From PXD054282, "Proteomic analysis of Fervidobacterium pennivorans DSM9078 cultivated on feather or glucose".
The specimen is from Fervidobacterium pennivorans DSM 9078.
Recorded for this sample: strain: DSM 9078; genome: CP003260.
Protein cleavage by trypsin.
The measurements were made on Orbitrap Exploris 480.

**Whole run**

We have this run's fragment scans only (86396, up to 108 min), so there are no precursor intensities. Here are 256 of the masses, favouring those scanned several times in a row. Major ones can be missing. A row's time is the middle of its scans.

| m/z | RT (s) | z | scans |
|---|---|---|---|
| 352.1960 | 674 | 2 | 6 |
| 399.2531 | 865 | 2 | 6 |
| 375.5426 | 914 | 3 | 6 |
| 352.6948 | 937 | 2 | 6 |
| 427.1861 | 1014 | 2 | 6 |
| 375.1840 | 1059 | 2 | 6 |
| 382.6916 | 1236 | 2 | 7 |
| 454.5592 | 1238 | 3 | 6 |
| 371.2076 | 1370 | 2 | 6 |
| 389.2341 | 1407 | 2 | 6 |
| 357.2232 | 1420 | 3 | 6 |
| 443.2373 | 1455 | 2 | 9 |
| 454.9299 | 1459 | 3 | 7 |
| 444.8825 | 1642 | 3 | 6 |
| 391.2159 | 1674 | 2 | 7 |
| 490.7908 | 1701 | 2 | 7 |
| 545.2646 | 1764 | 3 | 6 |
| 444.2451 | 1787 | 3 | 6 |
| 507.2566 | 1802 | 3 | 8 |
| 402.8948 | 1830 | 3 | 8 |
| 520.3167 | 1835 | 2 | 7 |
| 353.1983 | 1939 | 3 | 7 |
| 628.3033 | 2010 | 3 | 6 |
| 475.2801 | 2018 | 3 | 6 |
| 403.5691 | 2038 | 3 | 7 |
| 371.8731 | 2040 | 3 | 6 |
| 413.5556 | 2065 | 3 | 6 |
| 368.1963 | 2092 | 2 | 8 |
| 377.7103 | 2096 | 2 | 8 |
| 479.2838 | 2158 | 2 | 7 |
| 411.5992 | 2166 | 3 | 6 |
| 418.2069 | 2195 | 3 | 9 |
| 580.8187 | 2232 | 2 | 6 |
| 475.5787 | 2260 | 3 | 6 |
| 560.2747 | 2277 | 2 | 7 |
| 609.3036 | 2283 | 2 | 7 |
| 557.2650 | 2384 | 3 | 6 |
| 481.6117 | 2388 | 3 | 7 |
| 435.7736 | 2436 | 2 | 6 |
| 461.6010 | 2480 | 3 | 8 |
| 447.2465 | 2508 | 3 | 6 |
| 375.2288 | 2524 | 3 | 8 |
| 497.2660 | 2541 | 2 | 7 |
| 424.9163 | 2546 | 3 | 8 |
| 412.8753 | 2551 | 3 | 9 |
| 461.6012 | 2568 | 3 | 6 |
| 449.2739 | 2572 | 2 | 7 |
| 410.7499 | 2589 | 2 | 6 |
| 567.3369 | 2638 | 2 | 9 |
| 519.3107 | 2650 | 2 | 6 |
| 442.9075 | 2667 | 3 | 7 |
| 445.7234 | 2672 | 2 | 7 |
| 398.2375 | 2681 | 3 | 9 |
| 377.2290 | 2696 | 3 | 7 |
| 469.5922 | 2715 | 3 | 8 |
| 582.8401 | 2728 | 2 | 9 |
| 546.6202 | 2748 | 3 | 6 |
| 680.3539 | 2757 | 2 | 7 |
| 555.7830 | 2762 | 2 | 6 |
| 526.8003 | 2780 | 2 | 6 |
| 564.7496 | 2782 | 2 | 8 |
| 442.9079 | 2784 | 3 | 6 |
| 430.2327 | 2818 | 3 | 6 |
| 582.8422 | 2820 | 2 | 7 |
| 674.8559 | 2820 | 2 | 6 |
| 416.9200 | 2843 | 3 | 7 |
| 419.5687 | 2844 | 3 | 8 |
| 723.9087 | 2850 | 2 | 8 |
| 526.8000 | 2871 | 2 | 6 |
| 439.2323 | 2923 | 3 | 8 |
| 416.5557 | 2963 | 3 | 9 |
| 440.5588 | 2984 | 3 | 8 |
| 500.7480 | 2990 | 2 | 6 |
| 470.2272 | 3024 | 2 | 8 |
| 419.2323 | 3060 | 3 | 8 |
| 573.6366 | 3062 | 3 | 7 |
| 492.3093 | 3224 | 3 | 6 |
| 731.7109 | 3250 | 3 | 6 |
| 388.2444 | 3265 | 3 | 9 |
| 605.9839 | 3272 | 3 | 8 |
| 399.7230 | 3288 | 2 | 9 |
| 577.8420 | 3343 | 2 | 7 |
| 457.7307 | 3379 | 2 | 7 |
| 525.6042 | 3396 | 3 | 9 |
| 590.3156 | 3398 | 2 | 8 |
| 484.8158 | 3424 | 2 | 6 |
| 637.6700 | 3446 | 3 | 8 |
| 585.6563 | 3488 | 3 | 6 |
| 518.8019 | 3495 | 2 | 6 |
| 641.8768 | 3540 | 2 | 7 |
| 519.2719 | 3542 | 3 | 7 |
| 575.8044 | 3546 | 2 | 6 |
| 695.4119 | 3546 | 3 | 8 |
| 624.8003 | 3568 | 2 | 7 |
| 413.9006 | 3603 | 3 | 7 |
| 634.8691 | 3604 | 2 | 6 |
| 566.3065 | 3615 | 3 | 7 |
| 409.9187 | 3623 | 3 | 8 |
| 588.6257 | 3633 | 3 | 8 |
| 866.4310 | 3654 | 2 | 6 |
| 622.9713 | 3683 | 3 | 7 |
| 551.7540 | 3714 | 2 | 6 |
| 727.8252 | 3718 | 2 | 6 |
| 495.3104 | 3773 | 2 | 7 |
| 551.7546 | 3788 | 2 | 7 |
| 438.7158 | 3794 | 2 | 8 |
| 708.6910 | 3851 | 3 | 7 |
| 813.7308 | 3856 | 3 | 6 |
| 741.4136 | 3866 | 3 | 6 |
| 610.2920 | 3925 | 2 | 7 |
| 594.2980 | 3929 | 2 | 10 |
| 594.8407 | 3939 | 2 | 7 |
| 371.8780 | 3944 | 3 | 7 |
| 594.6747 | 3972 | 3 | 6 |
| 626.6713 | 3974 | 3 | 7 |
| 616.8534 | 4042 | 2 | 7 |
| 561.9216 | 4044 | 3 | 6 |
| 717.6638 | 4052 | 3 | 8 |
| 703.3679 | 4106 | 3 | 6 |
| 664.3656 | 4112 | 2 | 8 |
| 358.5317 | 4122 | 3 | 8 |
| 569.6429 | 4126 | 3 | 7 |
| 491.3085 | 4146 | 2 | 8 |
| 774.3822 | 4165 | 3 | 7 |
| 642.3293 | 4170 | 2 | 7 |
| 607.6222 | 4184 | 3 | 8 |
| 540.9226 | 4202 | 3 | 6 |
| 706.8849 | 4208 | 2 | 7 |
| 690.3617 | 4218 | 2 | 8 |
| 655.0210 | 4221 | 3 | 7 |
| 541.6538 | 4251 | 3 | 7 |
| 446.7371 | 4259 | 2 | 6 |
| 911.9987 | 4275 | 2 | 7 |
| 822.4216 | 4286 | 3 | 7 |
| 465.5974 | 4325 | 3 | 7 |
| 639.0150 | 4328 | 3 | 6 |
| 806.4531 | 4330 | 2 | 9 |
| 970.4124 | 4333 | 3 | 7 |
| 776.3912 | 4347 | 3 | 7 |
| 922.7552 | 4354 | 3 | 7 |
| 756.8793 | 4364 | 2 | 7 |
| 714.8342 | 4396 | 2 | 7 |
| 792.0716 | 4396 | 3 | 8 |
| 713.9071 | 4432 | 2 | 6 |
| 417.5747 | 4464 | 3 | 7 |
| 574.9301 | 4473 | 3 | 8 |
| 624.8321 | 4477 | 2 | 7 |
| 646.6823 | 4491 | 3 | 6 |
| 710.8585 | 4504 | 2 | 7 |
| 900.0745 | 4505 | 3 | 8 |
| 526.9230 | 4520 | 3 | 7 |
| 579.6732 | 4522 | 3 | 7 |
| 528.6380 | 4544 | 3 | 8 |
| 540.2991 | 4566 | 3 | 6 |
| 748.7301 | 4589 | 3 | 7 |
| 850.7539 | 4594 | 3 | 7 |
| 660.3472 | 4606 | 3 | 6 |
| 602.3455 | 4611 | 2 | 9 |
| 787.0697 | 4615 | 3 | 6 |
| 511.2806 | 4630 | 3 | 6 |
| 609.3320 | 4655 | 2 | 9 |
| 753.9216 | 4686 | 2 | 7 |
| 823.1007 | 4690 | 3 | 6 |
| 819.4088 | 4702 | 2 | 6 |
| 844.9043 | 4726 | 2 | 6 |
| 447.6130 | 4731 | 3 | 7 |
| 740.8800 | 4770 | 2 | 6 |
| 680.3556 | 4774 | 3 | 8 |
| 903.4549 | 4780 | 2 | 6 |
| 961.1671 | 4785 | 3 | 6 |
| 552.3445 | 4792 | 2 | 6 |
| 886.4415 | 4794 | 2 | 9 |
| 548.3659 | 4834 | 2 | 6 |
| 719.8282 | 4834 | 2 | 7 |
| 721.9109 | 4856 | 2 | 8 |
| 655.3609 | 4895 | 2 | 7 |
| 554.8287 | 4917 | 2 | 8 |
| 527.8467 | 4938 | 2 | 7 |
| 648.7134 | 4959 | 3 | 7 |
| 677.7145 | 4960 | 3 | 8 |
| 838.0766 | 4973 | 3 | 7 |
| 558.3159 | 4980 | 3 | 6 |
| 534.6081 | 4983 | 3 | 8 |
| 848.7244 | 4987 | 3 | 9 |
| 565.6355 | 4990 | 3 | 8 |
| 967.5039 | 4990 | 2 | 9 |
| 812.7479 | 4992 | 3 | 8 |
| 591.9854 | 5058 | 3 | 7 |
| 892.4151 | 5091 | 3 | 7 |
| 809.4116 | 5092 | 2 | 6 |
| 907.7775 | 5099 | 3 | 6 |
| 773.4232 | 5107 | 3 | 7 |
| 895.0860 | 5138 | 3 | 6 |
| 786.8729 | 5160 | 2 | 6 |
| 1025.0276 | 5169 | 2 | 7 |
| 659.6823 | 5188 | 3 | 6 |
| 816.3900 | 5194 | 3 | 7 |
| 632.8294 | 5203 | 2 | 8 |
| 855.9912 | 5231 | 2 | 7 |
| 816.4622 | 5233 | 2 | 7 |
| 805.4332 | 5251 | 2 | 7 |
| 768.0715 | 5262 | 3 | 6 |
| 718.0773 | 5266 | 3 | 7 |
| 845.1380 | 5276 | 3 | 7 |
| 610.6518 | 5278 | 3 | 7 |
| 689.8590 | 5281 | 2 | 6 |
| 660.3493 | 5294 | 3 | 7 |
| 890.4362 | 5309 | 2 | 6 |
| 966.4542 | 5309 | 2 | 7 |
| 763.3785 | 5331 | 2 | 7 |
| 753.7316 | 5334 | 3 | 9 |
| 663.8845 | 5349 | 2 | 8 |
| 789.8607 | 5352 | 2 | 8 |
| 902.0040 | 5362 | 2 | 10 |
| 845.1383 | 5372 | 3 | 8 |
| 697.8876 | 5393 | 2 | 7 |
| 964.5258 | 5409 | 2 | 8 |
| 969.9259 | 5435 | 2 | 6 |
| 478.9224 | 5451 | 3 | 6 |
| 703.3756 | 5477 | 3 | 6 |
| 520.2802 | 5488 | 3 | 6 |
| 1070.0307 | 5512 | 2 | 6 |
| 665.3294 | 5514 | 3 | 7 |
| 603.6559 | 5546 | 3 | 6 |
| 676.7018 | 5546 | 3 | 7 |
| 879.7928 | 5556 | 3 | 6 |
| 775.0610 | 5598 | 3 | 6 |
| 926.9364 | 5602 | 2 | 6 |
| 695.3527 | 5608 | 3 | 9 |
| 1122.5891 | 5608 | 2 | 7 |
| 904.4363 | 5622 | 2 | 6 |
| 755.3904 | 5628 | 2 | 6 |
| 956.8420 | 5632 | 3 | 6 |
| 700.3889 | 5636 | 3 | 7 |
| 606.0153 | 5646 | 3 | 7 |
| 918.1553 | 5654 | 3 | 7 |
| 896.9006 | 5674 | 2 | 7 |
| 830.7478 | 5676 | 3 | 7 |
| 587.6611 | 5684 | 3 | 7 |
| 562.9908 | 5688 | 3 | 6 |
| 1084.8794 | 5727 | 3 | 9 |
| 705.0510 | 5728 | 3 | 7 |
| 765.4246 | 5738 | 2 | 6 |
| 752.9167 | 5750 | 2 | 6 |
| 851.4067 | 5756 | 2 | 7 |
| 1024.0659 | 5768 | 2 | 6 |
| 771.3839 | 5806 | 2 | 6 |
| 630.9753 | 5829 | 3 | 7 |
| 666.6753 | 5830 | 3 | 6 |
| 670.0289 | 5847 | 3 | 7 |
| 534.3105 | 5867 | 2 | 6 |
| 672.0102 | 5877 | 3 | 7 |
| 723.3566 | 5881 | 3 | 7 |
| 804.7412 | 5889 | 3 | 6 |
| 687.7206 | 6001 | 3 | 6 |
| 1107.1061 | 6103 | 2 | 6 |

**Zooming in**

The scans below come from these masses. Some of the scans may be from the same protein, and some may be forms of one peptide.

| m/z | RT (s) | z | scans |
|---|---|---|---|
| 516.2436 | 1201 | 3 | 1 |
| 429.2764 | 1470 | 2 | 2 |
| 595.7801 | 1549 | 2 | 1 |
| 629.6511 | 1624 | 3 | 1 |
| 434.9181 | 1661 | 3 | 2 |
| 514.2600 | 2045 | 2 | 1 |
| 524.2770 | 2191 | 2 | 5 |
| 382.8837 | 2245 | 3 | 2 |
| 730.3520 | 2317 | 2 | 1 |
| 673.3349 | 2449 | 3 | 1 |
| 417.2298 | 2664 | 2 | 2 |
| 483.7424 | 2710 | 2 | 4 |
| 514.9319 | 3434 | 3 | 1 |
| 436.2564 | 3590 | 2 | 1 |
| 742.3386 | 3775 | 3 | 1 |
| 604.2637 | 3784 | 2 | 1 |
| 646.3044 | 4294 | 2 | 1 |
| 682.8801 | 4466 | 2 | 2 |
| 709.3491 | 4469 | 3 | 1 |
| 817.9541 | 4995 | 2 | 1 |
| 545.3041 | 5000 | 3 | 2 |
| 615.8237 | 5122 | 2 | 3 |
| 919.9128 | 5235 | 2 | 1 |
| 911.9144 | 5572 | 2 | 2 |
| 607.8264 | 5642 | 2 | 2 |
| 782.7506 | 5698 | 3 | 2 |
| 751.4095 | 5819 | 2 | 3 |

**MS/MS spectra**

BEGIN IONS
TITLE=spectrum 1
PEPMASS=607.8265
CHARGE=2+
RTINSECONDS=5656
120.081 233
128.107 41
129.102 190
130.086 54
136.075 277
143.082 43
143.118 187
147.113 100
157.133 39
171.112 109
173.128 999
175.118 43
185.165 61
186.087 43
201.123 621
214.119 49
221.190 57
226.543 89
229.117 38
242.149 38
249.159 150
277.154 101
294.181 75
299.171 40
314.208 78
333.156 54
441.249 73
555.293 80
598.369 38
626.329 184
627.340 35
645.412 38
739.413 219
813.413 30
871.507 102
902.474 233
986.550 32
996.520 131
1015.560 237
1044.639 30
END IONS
What it could be: {"DLDPEMLILR": "90%"}
From: Uncharacterized protein (Ferpe_0003, H9U9H3)
Marked peaks:
a2 201.123
y7 871.507
y1 175.118
b2 229.117
y5 645.412
y8 986.550
Probable co-eluting peptide: TVLYIANFFK (2+, m/z 608.34): y1 147.113, y2 294.181, b3 314.208, y3 441.249, y4 555.293, y5 626.329, y6 739.413, y7 902.474, y8 1015.560

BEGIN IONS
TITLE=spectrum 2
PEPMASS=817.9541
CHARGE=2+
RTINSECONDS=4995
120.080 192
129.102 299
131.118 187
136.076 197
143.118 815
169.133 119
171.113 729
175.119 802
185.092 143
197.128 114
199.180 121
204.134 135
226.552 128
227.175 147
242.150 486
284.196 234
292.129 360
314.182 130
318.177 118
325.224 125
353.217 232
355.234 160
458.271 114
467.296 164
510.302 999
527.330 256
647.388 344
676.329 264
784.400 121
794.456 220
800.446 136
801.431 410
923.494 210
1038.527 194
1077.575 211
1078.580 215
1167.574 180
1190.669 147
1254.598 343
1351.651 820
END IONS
What it could be: {"KSEVIFEMLVPSVR with an M+1 precursor": "75%", "something else": "25%"}
From: Phosphate transport system permease protein PstA (Ferpe_1796, H9UEA6), if the peptide is right
Marked peaks:
y1 175.119
b9 iso1 1078.580
b9 1077.575
imm. F 120.080
y10 1190.669
y4 458.271

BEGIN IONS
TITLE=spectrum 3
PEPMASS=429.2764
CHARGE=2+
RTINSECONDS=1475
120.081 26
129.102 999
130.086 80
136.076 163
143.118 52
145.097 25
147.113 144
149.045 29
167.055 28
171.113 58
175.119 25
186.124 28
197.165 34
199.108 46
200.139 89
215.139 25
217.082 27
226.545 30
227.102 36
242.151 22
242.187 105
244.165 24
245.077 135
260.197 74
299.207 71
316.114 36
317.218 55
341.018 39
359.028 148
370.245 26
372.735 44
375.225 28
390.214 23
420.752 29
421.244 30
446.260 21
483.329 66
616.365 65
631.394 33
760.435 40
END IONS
What it could be: {"KIGEILGK": "35%", "KLGLELGK": "25%", "something else": "40%"}
More than one sequence is compatible with the scan.
Marked peaks under the best match:
y1-H2O 129.102
y1 147.113
b2 242.187
y1-NH3 130.086
b3 299.207
y6 616.365
y3 317.218
y2-H2O 186.124

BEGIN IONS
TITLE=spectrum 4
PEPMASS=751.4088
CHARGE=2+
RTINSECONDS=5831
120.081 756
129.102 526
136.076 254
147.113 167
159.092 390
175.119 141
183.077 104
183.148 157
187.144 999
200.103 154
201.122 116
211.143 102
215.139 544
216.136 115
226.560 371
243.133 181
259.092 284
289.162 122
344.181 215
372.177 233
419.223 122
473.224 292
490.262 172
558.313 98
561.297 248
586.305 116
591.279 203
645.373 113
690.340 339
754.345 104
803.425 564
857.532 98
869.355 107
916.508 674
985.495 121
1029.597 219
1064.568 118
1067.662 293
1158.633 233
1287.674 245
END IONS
What it could be: {"TLEEIILEAANSAK": "99%"}
From: Uncharacterized protein (Ferpe_0003, H9U9H3)
Marked peaks:
a2 187.144
y9 916.508
y8 803.425
b2 215.139
y1-H2O 129.102
y7 690.340
b4 473.224
EE internal 259.092
y6 561.297
y12 1287.674
y11 1158.633
LEE internal 372.177
y10 1029.597
b3 344.181
LE internal 243.133
y5 490.262
y1 147.113
y4 419.223
y2-NH3 201.122
b5 586.305
a5 558.313

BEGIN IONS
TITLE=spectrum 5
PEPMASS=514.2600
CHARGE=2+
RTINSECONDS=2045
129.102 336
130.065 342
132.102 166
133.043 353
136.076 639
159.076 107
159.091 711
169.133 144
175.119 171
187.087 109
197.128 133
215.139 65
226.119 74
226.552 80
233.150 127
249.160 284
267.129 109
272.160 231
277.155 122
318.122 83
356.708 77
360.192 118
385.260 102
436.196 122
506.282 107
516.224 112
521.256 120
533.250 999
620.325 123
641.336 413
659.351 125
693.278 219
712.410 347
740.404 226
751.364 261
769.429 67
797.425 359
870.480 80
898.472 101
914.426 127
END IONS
What it could be: {"IYMVGSTEK": "99%"}
From: Uncharacterized protein (Ferpe_0003, H9U9H3)
Marked peaks:
imm. Y 136.076
y1-H2O 129.102
a2 249.160
y7 751.364
y8 914.426
y6 620.325
b2 277.155
y5 521.256
Probable co-eluting peptide: GNKPVYWC[Carbamidomethyl]PTC[Carbamidomethyl]R (3+, m/z 513.24): y1 175.119, y3 436.196, y4 533.250, b6 659.351, y5 693.278

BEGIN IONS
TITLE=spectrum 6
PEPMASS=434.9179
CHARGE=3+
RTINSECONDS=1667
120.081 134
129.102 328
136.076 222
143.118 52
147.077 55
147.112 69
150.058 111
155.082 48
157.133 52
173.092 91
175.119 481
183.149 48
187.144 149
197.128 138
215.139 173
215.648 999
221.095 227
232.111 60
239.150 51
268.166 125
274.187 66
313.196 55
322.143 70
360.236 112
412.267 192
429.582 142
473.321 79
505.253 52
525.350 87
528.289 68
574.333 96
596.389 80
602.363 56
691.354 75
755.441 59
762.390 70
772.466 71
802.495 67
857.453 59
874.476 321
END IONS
What it could be: {"SSDKLGLELGKR": "90%"}
From: Phosphate transport regulator related to PhoU (Ferpe_0820, H9UBP3)
Marked peaks:
y1 175.119
y3 360.236
y4 473.321
y7 772.466
y7-NH3 755.441
y5 602.363
a2 147.077

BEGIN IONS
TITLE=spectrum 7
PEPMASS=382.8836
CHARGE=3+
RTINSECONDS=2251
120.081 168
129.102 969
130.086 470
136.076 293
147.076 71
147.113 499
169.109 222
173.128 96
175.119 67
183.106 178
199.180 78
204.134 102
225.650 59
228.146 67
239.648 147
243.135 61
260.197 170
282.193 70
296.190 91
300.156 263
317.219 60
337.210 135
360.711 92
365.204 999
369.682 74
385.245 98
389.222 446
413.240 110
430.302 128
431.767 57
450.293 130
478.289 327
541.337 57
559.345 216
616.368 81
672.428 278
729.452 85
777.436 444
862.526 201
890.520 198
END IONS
Compared with scan 6, this peptide measures about 156.10 Da lighter. Shifted by that mass: scan 6's y3 to 204.134 (y2 here), y4 to 317.219 (y3 here), y7 to 616.368 (y6 here).
What it could be: {"SSDKLGLELGK": "98%"}
From: Phosphate transport regulator related to PhoU (Ferpe_0820, H9UBP3)
Marked peaks:
y1-H2O 129.102
y1 147.113
y1-NH3 130.086
y5 559.345
y2 204.134
y7 729.452
y6 616.368
a2 147.076
y3 317.219
y5-H2O 541.337

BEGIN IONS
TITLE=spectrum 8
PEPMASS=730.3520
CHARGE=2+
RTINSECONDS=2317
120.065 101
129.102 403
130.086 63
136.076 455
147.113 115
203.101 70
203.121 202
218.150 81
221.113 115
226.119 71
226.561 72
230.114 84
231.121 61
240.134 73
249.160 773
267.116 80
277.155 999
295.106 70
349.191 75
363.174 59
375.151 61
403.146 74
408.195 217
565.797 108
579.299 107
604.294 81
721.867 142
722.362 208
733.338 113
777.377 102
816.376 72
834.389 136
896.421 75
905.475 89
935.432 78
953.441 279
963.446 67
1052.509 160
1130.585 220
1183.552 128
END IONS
Against scan 5, this peptide measures about 432.18 Da heavier. Shared peaks include scan 5's b2. Moved by the same mass: that scan's y5 to 953.441 (y9 here), y6 to 1052.509 (y10 here), y7 to 1183.552 (y11 here).
What it could be: {"IYMVGSTEKTETT": "99%"}
From: Uncharacterized protein (Ferpe_0003, H9U9H3)
Marked peaks:
b2 277.155
a2 249.160
imm. Y 136.076
y9 953.441
b3 408.195
y10 1052.509
y11 1183.552
y2 221.113
y5 579.299
y1 120.065
y9-H2O 935.432
y8 896.421
y2-H2O 203.101
GSTE internal 375.151

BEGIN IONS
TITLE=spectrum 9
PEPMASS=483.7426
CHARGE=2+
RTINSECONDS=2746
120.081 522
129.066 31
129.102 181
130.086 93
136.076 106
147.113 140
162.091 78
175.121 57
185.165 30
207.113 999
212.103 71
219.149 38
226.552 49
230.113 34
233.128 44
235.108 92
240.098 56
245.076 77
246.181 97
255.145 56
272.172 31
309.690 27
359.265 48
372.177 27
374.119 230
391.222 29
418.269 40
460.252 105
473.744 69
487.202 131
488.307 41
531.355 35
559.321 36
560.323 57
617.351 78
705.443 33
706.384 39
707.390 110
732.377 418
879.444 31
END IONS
What it could be: {"SFDEELVK": "99%"}
From: Uncharacterized protein (Ferpe_0003, H9U9H3)
Marked peaks:
a2 207.113
imm. F 120.081
y6 732.377
DEE internal 374.119
y1-H2O 129.102
y1 147.113
DEEL internal 487.202
y2 246.181
y1-NH3 130.086
b2 235.108
y5 617.351
DE internal 245.076
y3 359.265
y4 488.307
y7 879.444
EEL internal 372.177

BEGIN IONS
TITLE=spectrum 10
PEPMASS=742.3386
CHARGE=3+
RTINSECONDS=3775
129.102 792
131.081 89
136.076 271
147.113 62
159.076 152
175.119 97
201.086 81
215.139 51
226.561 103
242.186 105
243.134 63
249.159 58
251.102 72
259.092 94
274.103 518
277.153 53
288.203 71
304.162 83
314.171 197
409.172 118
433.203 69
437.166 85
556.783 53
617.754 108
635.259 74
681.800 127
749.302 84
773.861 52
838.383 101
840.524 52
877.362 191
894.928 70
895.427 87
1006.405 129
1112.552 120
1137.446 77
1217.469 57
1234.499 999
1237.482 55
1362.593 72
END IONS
What it could be: {"TGDYLEALKPMEGANSDEER": "99%"}
From: Uncharacterized protein (Ferpe_0003, H9U9H3)
Marked peaks:
y11 1234.499
b3 274.103
imm. Y 136.076
LEA internal 314.171
y8 877.362
b2 159.076
y9 1006.405
y12^2 681.800
a4 409.172
y11^2 617.754
LK internal 242.186
y15^2 838.383
y1 175.119
EE internal 259.092
a2 131.081
y16^2 iso1 895.427
b4 437.166
y6 749.302
y2 304.162
EA internal 201.086
y10 1137.446
y5 635.259
y12 1362.593
y16^2 894.928
y3 433.203
LE internal 243.134
YL-CO internal 249.159
y11-NH3 1217.469
YL internal 277.153
y14^2 773.861
LE-CO internal 215.139

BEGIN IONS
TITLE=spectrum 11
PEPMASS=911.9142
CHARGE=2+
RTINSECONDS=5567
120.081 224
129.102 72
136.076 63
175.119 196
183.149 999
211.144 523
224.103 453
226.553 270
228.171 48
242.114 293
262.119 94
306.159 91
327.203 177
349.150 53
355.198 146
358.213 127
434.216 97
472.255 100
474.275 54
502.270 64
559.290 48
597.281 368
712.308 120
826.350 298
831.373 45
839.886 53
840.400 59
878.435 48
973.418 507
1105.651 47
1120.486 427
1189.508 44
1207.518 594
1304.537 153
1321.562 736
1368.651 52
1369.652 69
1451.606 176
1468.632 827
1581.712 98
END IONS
What it could be: {"GSPIFNSFFNDYQMR": "99%"}
From: Uncharacterized protein (Ferpe_0003, H9U9H3)
Marked peaks:
PI-CO internal 183.149
y11 1468.632
y10 1321.562
y9 1207.518
PI internal 211.144
y7 973.418
b3-H2O 224.103
y8 1120.486
y4 597.281
y6 826.350
b3 242.114
imm. F 120.081
y1 175.119
a4 327.203
y11-NH3 1451.606
y10-NH3 1304.537
b4 355.198
PIF internal 358.213
y5 712.308
PIFN internal 472.255
y12 1581.712
y3 434.216
FN internal 262.119
y2 306.159
b5 502.270
imm. Y 136.076
FNS internal 349.150
y13^2 839.886
PIFNS internal 559.290
y13-NH3^2 831.373
y9-H2O 1189.508

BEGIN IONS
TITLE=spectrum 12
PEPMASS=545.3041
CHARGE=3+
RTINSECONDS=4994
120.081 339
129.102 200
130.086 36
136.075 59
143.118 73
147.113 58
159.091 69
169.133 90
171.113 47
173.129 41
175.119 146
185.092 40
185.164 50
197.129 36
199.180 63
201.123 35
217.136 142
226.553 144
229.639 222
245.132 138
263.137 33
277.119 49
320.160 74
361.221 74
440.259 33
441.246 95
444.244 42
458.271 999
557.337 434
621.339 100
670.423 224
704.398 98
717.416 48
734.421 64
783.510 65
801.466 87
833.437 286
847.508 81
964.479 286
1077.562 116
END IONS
What it could be: {"KSEVIFEMLVPSVR": "99%"}
From: Phosphate transport system permease protein PstA (Ferpe_1796, H9UEA6)
Marked peaks:
y4 458.271
imm. F 120.081
b7 833.437
b8 964.479
y6 670.423
y4^2 229.639
y1 175.119
ML-CO internal 217.136
ML internal 245.132
b9 1077.562
b6 704.398
y4-NH3 441.246
VP-CO internal 169.133
y7 801.466
y3 361.221
FE internal 277.119
b4 444.244
PS internal 185.092
VP internal 197.129
y4-H2O 440.259

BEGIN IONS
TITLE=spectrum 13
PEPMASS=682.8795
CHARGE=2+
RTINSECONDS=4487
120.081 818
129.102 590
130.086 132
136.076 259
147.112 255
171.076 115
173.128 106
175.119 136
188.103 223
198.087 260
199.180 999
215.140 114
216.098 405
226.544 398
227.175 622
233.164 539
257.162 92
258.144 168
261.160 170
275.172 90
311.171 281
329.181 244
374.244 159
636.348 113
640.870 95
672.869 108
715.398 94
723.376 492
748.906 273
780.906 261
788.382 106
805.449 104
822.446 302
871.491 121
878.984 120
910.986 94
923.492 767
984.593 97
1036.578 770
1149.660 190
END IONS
What it could be: {"NTILTVSFVSAGR": "99%"}
From: Phosphate transport system permease protein PstA (Ferpe_1796, H9UEA6)
Marked peaks:
IL-CO internal 199.180
imm. F 120.081
y10 1036.578
y9 923.492
IL internal 227.175
y7 723.376
b2 216.098
y8 822.446
b3-H2O 311.171
b2-H2O 198.087
b3 329.181
a2 188.103
y11 1149.660
VSA internal 258.144
y1 175.119
TI internal 215.140
y6 636.348

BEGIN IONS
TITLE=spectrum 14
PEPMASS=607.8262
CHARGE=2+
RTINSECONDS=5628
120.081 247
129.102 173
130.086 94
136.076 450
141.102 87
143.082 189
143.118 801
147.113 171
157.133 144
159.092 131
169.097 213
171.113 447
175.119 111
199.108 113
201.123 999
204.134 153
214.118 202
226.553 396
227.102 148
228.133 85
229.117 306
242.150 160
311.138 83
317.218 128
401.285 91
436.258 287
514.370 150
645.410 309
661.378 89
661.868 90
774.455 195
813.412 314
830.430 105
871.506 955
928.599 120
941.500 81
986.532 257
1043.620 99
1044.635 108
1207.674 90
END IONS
Same precursor as scan 1 and at about the same time. The peaks in common include that scan's b2, y1, y5, y7 and y8.
What it could be: {"DLDPEMLILR": "99%"}
From: Uncharacterized protein (Ferpe_0003, H9U9H3)
Marked peaks:
a2 201.123
y7 871.506
y5 645.410
b2 229.117
y7^2 436.258
y8 986.532
y6 774.455
y4 514.370
y1 175.119
y3 401.285

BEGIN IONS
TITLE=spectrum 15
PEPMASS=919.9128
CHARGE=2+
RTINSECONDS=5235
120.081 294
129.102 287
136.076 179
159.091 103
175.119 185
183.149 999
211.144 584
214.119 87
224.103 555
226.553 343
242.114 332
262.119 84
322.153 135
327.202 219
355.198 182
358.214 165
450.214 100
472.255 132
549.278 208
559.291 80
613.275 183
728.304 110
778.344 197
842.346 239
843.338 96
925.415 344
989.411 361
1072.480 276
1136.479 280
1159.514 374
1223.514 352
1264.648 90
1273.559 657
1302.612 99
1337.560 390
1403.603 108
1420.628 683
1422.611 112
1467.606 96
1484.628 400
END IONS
Compared with scan 11, the neutral mass is about 16.00 Da heavier. The peaks in common include that scan's b3, b4 and y1. Shifted by that mass: that scan's y2 to 322.153, y3 to 450.214, y4 to 613.275, y5 to 728.304, y6 to 842.346.
What it could be: {"GSPIFNSFFNDYQM[Oxidation]R": "99%"}
From: Uncharacterized protein (Ferpe_0003, H9U9H3)
Marked peaks:
PI-CO internal 183.149
y11-CH4SO 1420.628
y10-CH4SO 1273.559
PI internal 211.144
b3-H2O 224.103
y11 1484.628
y10 1337.560
y9-CH4SO 1159.514
y7 989.411
y9 1223.514
y7-CH4SO 925.415
b3 242.114
imm. F 120.081
y8 1136.479
y8-CH4SO 1072.480
y6 842.346
a4 327.202
y4-CH4SO 549.278
y6-CH4SO 778.344
y1 175.119
y4 613.275
b4 355.198
imm. Y 136.076
PIF internal 358.214
y2 322.153
PIFN internal 472.255
y5 728.304
y3 450.214
y11-NH3 1467.606
a3 214.119
FN internal 262.119
PIFNS internal 559.291

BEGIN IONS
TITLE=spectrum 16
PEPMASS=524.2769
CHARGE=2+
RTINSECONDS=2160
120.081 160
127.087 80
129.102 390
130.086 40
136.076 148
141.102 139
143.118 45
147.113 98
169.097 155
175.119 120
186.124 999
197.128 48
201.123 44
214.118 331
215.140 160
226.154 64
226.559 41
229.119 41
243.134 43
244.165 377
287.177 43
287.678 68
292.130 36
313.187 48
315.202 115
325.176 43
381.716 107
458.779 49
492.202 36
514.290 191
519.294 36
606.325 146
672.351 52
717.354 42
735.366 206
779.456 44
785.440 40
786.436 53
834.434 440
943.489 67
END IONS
What it could be: {"NVVESGFAPK": "99%"}
From: Phosphate transport regulator related to PhoU (Ferpe_0820, H9UBP3)
Marked peaks:
a2 186.124
y8 834.434
y1-H2O 129.102
y2 244.165
b2 214.118
y7 735.366
imm. F 120.081
AP internal 169.097
y6 606.325
AP-CO internal 141.102
y3 315.202
y1 147.113
y2-H2O 226.154
b3 313.187
VE-CO internal 201.123
y7-H2O 717.354
VE internal 229.119
y1-NH3 130.086
y5 519.294
SGF internal 292.130

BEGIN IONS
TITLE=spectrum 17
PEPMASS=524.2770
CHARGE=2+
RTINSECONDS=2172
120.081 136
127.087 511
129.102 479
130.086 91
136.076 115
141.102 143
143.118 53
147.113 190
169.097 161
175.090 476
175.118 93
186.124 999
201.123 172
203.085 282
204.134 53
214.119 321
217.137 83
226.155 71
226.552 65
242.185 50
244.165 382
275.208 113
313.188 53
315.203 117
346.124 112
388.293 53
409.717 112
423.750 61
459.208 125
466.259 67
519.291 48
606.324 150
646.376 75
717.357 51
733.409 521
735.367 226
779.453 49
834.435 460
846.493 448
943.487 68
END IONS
Same precursor as scan 16 and at about the same time. Recurring here: scan 16's b3, y1, y2, y3, y5, y6, y7 and y8.
What it could be: {"NVVESGFAPK": "99%"}
From: Phosphate transport regulator related to PhoU (Ferpe_0820, H9UBP3)
Marked peaks:
a2 186.124
y1-H2O 129.102
y8 834.435
y2 244.165
b2 214.119
y7 735.367
y1 147.113
AP internal 169.097
y6 606.324
AP-CO internal 141.102
imm. F 120.081
y3 315.203
y1-NH3 130.086
y2-H2O 226.155
b3 313.188
y7-H2O 717.357
y5 519.291

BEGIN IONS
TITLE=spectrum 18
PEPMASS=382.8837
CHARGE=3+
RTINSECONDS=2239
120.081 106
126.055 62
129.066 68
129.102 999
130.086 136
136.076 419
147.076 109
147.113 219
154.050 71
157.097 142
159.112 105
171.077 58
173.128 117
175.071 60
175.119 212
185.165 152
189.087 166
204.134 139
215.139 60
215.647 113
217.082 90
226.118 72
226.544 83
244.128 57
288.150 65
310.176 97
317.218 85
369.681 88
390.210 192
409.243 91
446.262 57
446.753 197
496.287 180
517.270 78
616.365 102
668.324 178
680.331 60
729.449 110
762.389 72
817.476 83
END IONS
The same precursor as scan 7 and at about the same time. Recurring here: scan 7's y1, y2, y3, y6 and y7.
What it could be: {"SSDKLGLELGK": "99%"}
From: Phosphate transport regulator related to PhoU (Ferpe_0820, H9UBP3)
Marked peaks:
y1-H2O 129.102
y1 147.113
y2 204.134
y1-NH3 130.086
y7 729.449
a2 147.076
y3^2 159.112
y6 616.365
y3 317.218
b2 175.071
y4 446.262

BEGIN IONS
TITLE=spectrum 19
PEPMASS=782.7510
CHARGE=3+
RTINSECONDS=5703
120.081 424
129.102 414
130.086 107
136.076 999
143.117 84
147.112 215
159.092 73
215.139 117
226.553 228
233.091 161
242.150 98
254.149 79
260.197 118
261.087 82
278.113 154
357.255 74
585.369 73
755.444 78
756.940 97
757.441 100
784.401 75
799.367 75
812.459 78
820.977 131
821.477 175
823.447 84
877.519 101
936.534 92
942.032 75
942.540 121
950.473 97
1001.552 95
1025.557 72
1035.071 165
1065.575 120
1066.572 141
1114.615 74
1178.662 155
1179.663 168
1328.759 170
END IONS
What it could be: {"YNGEELQAITLIMREPEVLK": "99%"}
From: Uncharacterized protein (Ferpe_0003, H9U9H3)
Marked peaks:
imm. Y 136.076
y1-H2O 129.102
y1 147.112
y14^2 iso1 821.477
y11 1328.759
y18^2 1035.071
b2 278.113
y14^2 820.977
y16^2 iso1 942.540
y2 260.197
IT internal 215.139
y1-NH3 130.086
y15^2 877.519
y13^2 iso1 757.441
LQ internal 242.150
y13^2 756.940
y8 1001.552
b2-NH3 261.087
y14-NH3^2 812.459
y16^2 942.032
y9 1114.615
y5 585.369

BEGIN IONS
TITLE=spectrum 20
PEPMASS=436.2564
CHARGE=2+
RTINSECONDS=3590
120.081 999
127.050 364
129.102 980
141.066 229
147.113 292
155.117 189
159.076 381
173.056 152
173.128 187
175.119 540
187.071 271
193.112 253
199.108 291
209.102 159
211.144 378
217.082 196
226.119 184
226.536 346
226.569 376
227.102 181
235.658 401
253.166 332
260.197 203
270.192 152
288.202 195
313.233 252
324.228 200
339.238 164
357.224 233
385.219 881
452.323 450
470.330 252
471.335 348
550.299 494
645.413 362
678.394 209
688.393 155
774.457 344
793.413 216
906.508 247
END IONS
Relative to scan 14, the neutral mass is about 343.14 Da lighter. Recurring here: that scan's y1, y5 and y6.
What it could be: {"PEMLILR": "65%", "something else": "35%"}
From: Uncharacterized protein (Ferpe_0003, H9U9H3), if the peptide is right
Marked peaks:
y1 175.119
y5 645.413
y6 774.457
a2 199.108
y2 288.202
b2 227.102
y2-H2O 270.192

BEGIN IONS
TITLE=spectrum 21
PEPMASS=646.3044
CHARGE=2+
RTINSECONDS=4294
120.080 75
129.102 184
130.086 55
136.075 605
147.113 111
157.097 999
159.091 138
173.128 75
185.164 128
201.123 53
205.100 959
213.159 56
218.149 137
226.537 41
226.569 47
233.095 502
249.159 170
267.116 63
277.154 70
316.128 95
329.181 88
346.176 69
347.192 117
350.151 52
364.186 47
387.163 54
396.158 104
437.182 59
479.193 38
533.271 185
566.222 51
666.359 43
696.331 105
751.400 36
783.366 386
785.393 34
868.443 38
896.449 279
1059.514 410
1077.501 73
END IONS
What it could be: {"TMYLSYWEAK": "99%"}
From: Uncharacterized protein (Ferpe_0003, H9U9H3)
Marked peaks:
a2 205.100
imm. Y 136.075
b2 233.095
y8 1059.514
y6 783.366
y7 896.449
y4 533.271
y1-H2O 129.102
YL-CO internal 249.159
imm. W 159.091
y2 218.149
y3 347.192
y1 147.113
y5 696.331
b3 396.158
WE internal 316.128
y3-H2O 329.181
YL internal 277.154
YLS-H2O internal 346.176
SYW internal 437.182
y1-NH3 130.086
WEA internal 387.163
y2-NH3 201.123
YW internal 350.151
SYWE internal 566.222
YLS internal 364.186
YWE internal 479.193

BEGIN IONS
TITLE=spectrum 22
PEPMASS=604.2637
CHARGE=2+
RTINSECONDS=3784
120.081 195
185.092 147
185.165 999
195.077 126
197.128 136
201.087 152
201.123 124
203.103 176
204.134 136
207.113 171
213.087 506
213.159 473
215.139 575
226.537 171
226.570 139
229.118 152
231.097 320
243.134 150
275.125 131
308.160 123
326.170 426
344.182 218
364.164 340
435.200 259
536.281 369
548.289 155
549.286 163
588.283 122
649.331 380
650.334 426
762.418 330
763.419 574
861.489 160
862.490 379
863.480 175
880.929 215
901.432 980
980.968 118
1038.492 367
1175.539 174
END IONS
What it could be: {"SFFNDYQMR": "55%", "something else": "45%"}
From: Uncharacterized protein (Ferpe_0003, H9U9H3), if the peptide is right
Marked peaks:
b3-H2O 364.164
imm. F 120.081
a2 207.113

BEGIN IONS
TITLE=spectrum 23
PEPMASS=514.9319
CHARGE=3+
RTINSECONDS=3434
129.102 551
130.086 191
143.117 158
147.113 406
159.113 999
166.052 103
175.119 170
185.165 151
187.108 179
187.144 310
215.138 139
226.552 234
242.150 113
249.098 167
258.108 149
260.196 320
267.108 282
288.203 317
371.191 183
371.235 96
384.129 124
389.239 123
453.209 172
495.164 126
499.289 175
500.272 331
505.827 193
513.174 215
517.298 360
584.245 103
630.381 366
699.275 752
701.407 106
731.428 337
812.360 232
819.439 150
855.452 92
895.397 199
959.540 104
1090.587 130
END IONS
What it could be: {"SVEHMDITIQELK": "99%"}
From: Phosphate transport regulator related to PhoU (Ferpe_0820, H9UBP3)
Marked peaks:
a2 159.113
b6 699.275
y1-H2O 129.102
y1 147.113
y5 630.381
y4 517.298
y6 731.428
y4-NH3 500.272
y2 260.196
IT-CO internal 187.144
EH internal 267.108
b7 812.360
EHMD internal 513.174
b8-H2O 895.397
y1-NH3 130.086
IQE internal 371.191
b2 187.108
y4-H2O 499.289
b4 453.209
EH-H2O internal 249.098
QE internal 258.108
IT internal 215.138
y9 1090.587
y3 389.239
IQ internal 242.150
y8 959.540
b5 584.245

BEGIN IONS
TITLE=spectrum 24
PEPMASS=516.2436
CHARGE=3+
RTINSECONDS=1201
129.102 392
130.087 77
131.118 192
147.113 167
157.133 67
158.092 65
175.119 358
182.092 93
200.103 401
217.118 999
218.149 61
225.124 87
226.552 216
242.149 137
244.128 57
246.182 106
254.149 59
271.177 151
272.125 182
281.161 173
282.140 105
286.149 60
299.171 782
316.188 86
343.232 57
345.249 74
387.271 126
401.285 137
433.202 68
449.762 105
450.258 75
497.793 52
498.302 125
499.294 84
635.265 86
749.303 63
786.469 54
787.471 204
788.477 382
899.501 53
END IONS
Against scan 10, the neutral mass is about 678.28 Da lighter. Recurring here: that scan's y1, y3, y5 and y6.
What it could be: {"ALKPMEGANSDEER": "85%", "something else": "15%"}
From: Uncharacterized protein (Ferpe_0003, H9U9H3)
Marked peaks:
y1 175.119
y5 635.265
y3 433.202
a2 157.133
y1-NH3 158.092
y6 749.303
y2-H2O 286.149

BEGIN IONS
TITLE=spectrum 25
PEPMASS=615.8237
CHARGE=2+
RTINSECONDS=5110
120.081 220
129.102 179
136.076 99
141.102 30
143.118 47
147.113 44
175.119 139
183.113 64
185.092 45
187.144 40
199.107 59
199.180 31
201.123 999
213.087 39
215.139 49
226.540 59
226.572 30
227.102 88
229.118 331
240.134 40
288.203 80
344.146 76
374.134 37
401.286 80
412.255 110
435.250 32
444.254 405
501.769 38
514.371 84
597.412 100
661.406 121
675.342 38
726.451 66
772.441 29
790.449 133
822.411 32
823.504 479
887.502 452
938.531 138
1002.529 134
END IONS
Compared with scan 1, the neutral mass is about 15.99 Da heavier. Recurring here: scan 1's b2 and y1. Shifted by that mass: that scan's y5 to 661.406, y7 to 887.502, y8 to 1002.529.
What it could be: {"DLDPEM[Oxidation]LILR": "99%"}
From: Uncharacterized protein (Ferpe_0003, H9U9H3)
Marked peaks:
a2 201.123
y7-CH4SO 823.504
y7 887.502
y7^2 444.254
b2 229.118
y1 175.119
y8-CH4SO 938.531
y8 1002.529
y6 790.449
y5 661.406
y7-CH4SO^2 412.255
y5-CH4SO 597.412
PE internal 227.102
y4 514.371
y2 288.203
y3 401.286
b3 344.146
y6-CH4SO 726.451
PE-CO internal 199.107
DP-CO internal 185.092
DP internal 213.087
y8^2 501.769
y7-H2O^2 435.250
y6-H2O 772.441

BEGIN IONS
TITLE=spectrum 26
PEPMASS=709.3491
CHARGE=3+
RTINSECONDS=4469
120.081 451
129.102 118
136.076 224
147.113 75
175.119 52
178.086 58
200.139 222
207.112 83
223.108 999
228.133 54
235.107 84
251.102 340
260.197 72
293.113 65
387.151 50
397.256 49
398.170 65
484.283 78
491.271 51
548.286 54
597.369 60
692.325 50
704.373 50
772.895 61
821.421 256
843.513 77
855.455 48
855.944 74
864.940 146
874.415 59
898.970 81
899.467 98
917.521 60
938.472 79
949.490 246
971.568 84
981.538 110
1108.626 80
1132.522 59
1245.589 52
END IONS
What it could be: {"SYFSPSSDFHQFVISHIK": "99%"}
From: Uncharacterized protein (Ferpe_0003, H9U9H3)
Marked peaks:
a2 223.108
imm. F 120.081
b2 251.102
y14^2 821.421
imm. Y 136.076
y15^2 864.940
y1-H2O 129.102
y8 971.568
FS internal 235.107
FS-CO internal 207.112
y9 1108.626
y16^2 938.472
y4 484.283
y7 843.513
y1 147.113
y2 260.197
b3 398.170
y13^2 772.895
y5 597.369
PSSD internal 387.151
y3 397.256

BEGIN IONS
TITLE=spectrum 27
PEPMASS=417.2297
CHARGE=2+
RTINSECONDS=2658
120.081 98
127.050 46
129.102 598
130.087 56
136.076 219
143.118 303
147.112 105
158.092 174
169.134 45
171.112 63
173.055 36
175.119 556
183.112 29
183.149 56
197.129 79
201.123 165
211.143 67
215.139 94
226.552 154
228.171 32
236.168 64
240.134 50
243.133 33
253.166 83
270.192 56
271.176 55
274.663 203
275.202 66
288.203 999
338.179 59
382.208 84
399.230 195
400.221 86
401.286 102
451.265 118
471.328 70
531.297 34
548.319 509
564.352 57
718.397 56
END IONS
What it could be: {"GDLPLYR": "90%"}
From: Uncharacterized protein (Ferpe_0003, H9U9H3)
Marked peaks:
y1 175.119
y4 548.319
imm. Y 136.076
y4^2 274.663
y1-NH3 158.092
y3 451.265
y2 338.179
b2 173.055
y4-NH3 531.297

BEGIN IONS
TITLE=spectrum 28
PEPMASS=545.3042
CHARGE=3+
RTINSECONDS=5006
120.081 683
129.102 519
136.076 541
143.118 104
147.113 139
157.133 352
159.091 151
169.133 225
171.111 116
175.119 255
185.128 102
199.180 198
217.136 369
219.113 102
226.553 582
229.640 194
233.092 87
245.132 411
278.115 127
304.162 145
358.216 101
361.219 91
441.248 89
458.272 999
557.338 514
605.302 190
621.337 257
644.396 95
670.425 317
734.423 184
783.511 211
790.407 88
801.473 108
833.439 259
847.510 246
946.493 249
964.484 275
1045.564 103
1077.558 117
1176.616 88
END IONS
Same precursor as scan 12 and at about the same time. Shared peaks include that scan's b8, b9, y1, y3, y4, y4^2, y6 and y7.
What it could be: {"KSEVIFEMLVPSVR": "99%"}
From: Phosphate transport system permease protein PstA (Ferpe_1796, H9UEA6)
Marked peaks:
y4 458.272
imm. F 120.081
b5 557.338
y6 670.425
b8 964.484
b7 833.439
y1 175.119
y4^2 229.640
b9 1077.558
y7 801.473
y3 361.219
y4-NH3 441.248
b10 1176.616

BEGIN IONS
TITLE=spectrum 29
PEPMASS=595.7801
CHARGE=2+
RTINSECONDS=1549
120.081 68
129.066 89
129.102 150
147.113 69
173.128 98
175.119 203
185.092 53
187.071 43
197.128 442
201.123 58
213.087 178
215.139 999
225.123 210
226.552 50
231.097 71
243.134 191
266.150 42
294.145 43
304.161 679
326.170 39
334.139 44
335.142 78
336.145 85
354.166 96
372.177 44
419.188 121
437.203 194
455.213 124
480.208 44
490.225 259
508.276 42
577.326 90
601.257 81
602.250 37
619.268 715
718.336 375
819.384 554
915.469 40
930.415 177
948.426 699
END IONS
What it could be: {"EIETVEADER": "99%"}
From: Phosphate transport regulator related to PhoU (Ferpe_0820, H9UBP3)
Marked peaks:
a2 215.139
y5 619.268
y8 948.426
y2 304.161
y7 819.384
y6 718.336
y4 490.225
b2-H2O 225.123
y1 175.119
b2 243.134
ET-H2O internal 213.087
y8-H2O 930.415
b4-H2O 455.213
y3 419.188
TV-CO internal 173.128
b3-H2O 354.166
y5-H2O 601.257
ET internal 231.097
TV internal 201.123
b3 372.177
AD internal 187.071

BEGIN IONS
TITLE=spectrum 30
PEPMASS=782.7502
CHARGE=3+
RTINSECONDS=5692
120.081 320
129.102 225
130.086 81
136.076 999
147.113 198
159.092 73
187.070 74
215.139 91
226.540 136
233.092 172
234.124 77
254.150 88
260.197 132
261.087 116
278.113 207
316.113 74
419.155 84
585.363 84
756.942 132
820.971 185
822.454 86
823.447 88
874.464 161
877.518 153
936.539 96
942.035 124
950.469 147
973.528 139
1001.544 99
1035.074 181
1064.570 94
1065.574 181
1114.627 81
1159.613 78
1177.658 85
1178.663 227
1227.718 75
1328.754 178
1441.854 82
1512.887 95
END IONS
Same precursor as scan 19 and at about the same time. Recurring here: scan 19's y8, y9, y11, y13^2, y14^2, y15^2, y16^2 and y18^2.
What it could be: {"YNGEELQAITLIMREPEVLK": "99%"}
From: Uncharacterized protein (Ferpe_0003, H9U9H3)
Marked peaks:
imm. Y 136.076
y1-H2O 129.102
b2 278.113
y1 147.113
y14^2 820.971
y18^2 1035.074
y11 1328.754
y15^2 877.518
y2 260.197
y13^2 756.942
y16^2 942.035
b2-NH3 261.087
y8 1001.544
y13 1512.887
IT internal 215.139
y5 585.363
y12 1441.854
y1-NH3 130.086
y9 1114.627
y10 1227.718
GEE internal 316.113
GE internal 187.070

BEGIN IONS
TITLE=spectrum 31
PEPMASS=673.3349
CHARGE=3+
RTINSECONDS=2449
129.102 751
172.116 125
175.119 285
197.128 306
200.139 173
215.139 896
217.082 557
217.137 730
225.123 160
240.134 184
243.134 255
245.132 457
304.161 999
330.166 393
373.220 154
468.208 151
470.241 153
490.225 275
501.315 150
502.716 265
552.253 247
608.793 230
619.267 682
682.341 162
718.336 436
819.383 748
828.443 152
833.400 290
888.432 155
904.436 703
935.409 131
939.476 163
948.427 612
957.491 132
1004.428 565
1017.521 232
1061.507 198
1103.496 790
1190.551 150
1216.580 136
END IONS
Against scan 29, the neutral mass is about 827.44 Da heavier. The peaks in common include scan 29's b2, y1, y2, y4, y5, y6, y7 and y8.
What it could be: {"EIEKEAKEIETVEADER": "99%"}
From: Phosphate transport regulator related to PhoU (Ferpe_0820, H9UBP3)
Marked peaks:
y2 304.161
a2 215.139
y7 819.383
y5 619.267
y8 948.427
y6 718.336
ETV internal 330.166
y1 175.119
y4 490.225
b2 243.134
y9 1061.507
AK internal 200.139
b8-H2O 939.476
b6-H2O 682.341
b2-H2O 225.123
y15^2 888.432
b8-H2O^2 470.241
b7 828.443
y10 1190.551
b8 957.491

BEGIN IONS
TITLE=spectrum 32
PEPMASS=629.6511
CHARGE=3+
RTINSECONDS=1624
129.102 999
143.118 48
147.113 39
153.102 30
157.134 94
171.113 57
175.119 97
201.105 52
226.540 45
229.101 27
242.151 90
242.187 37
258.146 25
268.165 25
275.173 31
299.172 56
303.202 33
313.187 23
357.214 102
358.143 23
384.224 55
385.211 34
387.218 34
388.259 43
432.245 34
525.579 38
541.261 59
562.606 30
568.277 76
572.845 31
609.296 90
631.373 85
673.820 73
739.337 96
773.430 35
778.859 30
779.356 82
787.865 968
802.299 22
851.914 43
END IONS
What it could be: {"ALKPMEGANSDEERLAR": "90%"}
From: Uncharacterized protein (Ferpe_0003, H9U9H3)
Marked peaks:
y14^2 787.865
y1 175.119
y13^2 739.337
a2 157.134
y11^2 609.296
y14-NH3^2 779.356
y15^3 568.277
y12^2 673.820
PM-CO internal 201.105
y15^2 851.914
y14^3 525.579
LK internal 242.187
y6 773.430
y6^2 387.218
y14-H2O^2 778.859
PM internal 229.101
PME internal 358.143

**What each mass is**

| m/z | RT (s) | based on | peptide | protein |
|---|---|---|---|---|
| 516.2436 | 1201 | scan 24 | ALKPMEGANSDEER | Uncharacterized protein (H9U9H3) |
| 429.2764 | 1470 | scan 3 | KIGEILGK (only a guess) | - |
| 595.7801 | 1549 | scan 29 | EIETVEADER | Phosphate transport regulator related to PhoU (H9UBP3) |
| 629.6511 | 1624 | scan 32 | ALKPMEGANSDEERLAR | Uncharacterized protein (H9U9H3) |
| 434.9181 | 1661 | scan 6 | SSDKLGLELGKR | Phosphate transport regulator related to PhoU (H9UBP3) |
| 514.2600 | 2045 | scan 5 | IYMVGSTEK | Uncharacterized protein (H9U9H3) |
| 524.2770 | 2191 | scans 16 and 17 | NVVESGFAPK | Phosphate transport regulator related to PhoU (H9UBP3) |
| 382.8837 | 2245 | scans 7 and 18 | SSDKLGLELGK | Phosphate transport regulator related to PhoU (H9UBP3) |
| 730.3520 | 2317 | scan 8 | IYMVGSTEKTETT | Uncharacterized protein (H9U9H3) |
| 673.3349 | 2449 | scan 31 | EIEKEAKEIETVEADER | Phosphate transport regulator related to PhoU (H9UBP3) |
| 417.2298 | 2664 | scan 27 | GDLPLYR | Uncharacterized protein (H9U9H3) |
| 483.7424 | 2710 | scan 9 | SFDEELVK | Uncharacterized protein (H9U9H3) |
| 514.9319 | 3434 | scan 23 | SVEHMDITIQELK | Phosphate transport regulator related to PhoU (H9UBP3) |
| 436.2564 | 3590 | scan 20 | PEMLILR (uncertain) | Uncharacterized protein (H9U9H3), if the peptide is right |
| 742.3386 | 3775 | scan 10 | TGDYLEALKPMEGANSDEER | Uncharacterized protein (H9U9H3) |
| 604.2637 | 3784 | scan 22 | SFFNDYQMR (uncertain) | Uncharacterized protein (H9U9H3), if the peptide is right |
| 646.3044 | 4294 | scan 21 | TMYLSYWEAK | Uncharacterized protein (H9U9H3) |
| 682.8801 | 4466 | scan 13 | NTILTVSFVSAGR | Phosphate transport system permease protein PstA (H9UEA6) |
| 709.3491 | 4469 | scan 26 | SYFSPSSDFHQFVISHIK | Uncharacterized protein (H9U9H3) |
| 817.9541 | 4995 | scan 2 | KSEVIFEMLVPSVR with an M+1 precursor (uncertain) | Phosphate transport system permease protein PstA (H9UEA6), if the peptide is right |
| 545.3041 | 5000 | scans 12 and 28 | KSEVIFEMLVPSVR | Phosphate transport system permease protein PstA (H9UEA6) |
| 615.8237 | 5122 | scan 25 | DLDPEM[Oxidation]LILR | Uncharacterized protein (H9U9H3) |
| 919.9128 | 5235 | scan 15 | GSPIFNSFFNDYQM[Oxidation]R | Uncharacterized protein (H9U9H3) |
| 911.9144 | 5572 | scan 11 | GSPIFNSFFNDYQMR | Uncharacterized protein (H9U9H3) |
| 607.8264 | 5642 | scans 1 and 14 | DLDPEMLILR | Uncharacterized protein (H9U9H3) |
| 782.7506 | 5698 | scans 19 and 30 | YNGEELQAITLIMREPEVLK | Uncharacterized protein (H9U9H3) |
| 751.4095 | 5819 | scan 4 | TLEEIILEAANSAK | Uncharacterized protein (H9U9H3) |

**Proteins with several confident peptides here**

- Scans 1, 4, 5, 8, 9, 10, 11, 14, 15, 19, 21, 24, 25, 26, 27, 30 and 32: 13 peptides of Uncharacterized protein (Ferpe_0003, H9U9H3). These scans cover residues 45-69, 73-85, 88-120, 125-147 and 194-237 of its 625 residues. Scans 20 and 22 may belong here too.
- Scans 6, 7, 16, 17, 18, 23, 29 and 31: 6 peptides of Phosphate transport regulator related to PhoU (Ferpe_0820, H9UBP3). These scans cover residues 130-181 of its 224 residues.
- Scans 12, 13 and 28: 2 peptides of Phosphate transport system permease protein PstA (Ferpe_1796, H9UEA6). These scans cover residues 174-200 of its 276 residues. Scan 2 may belong here too.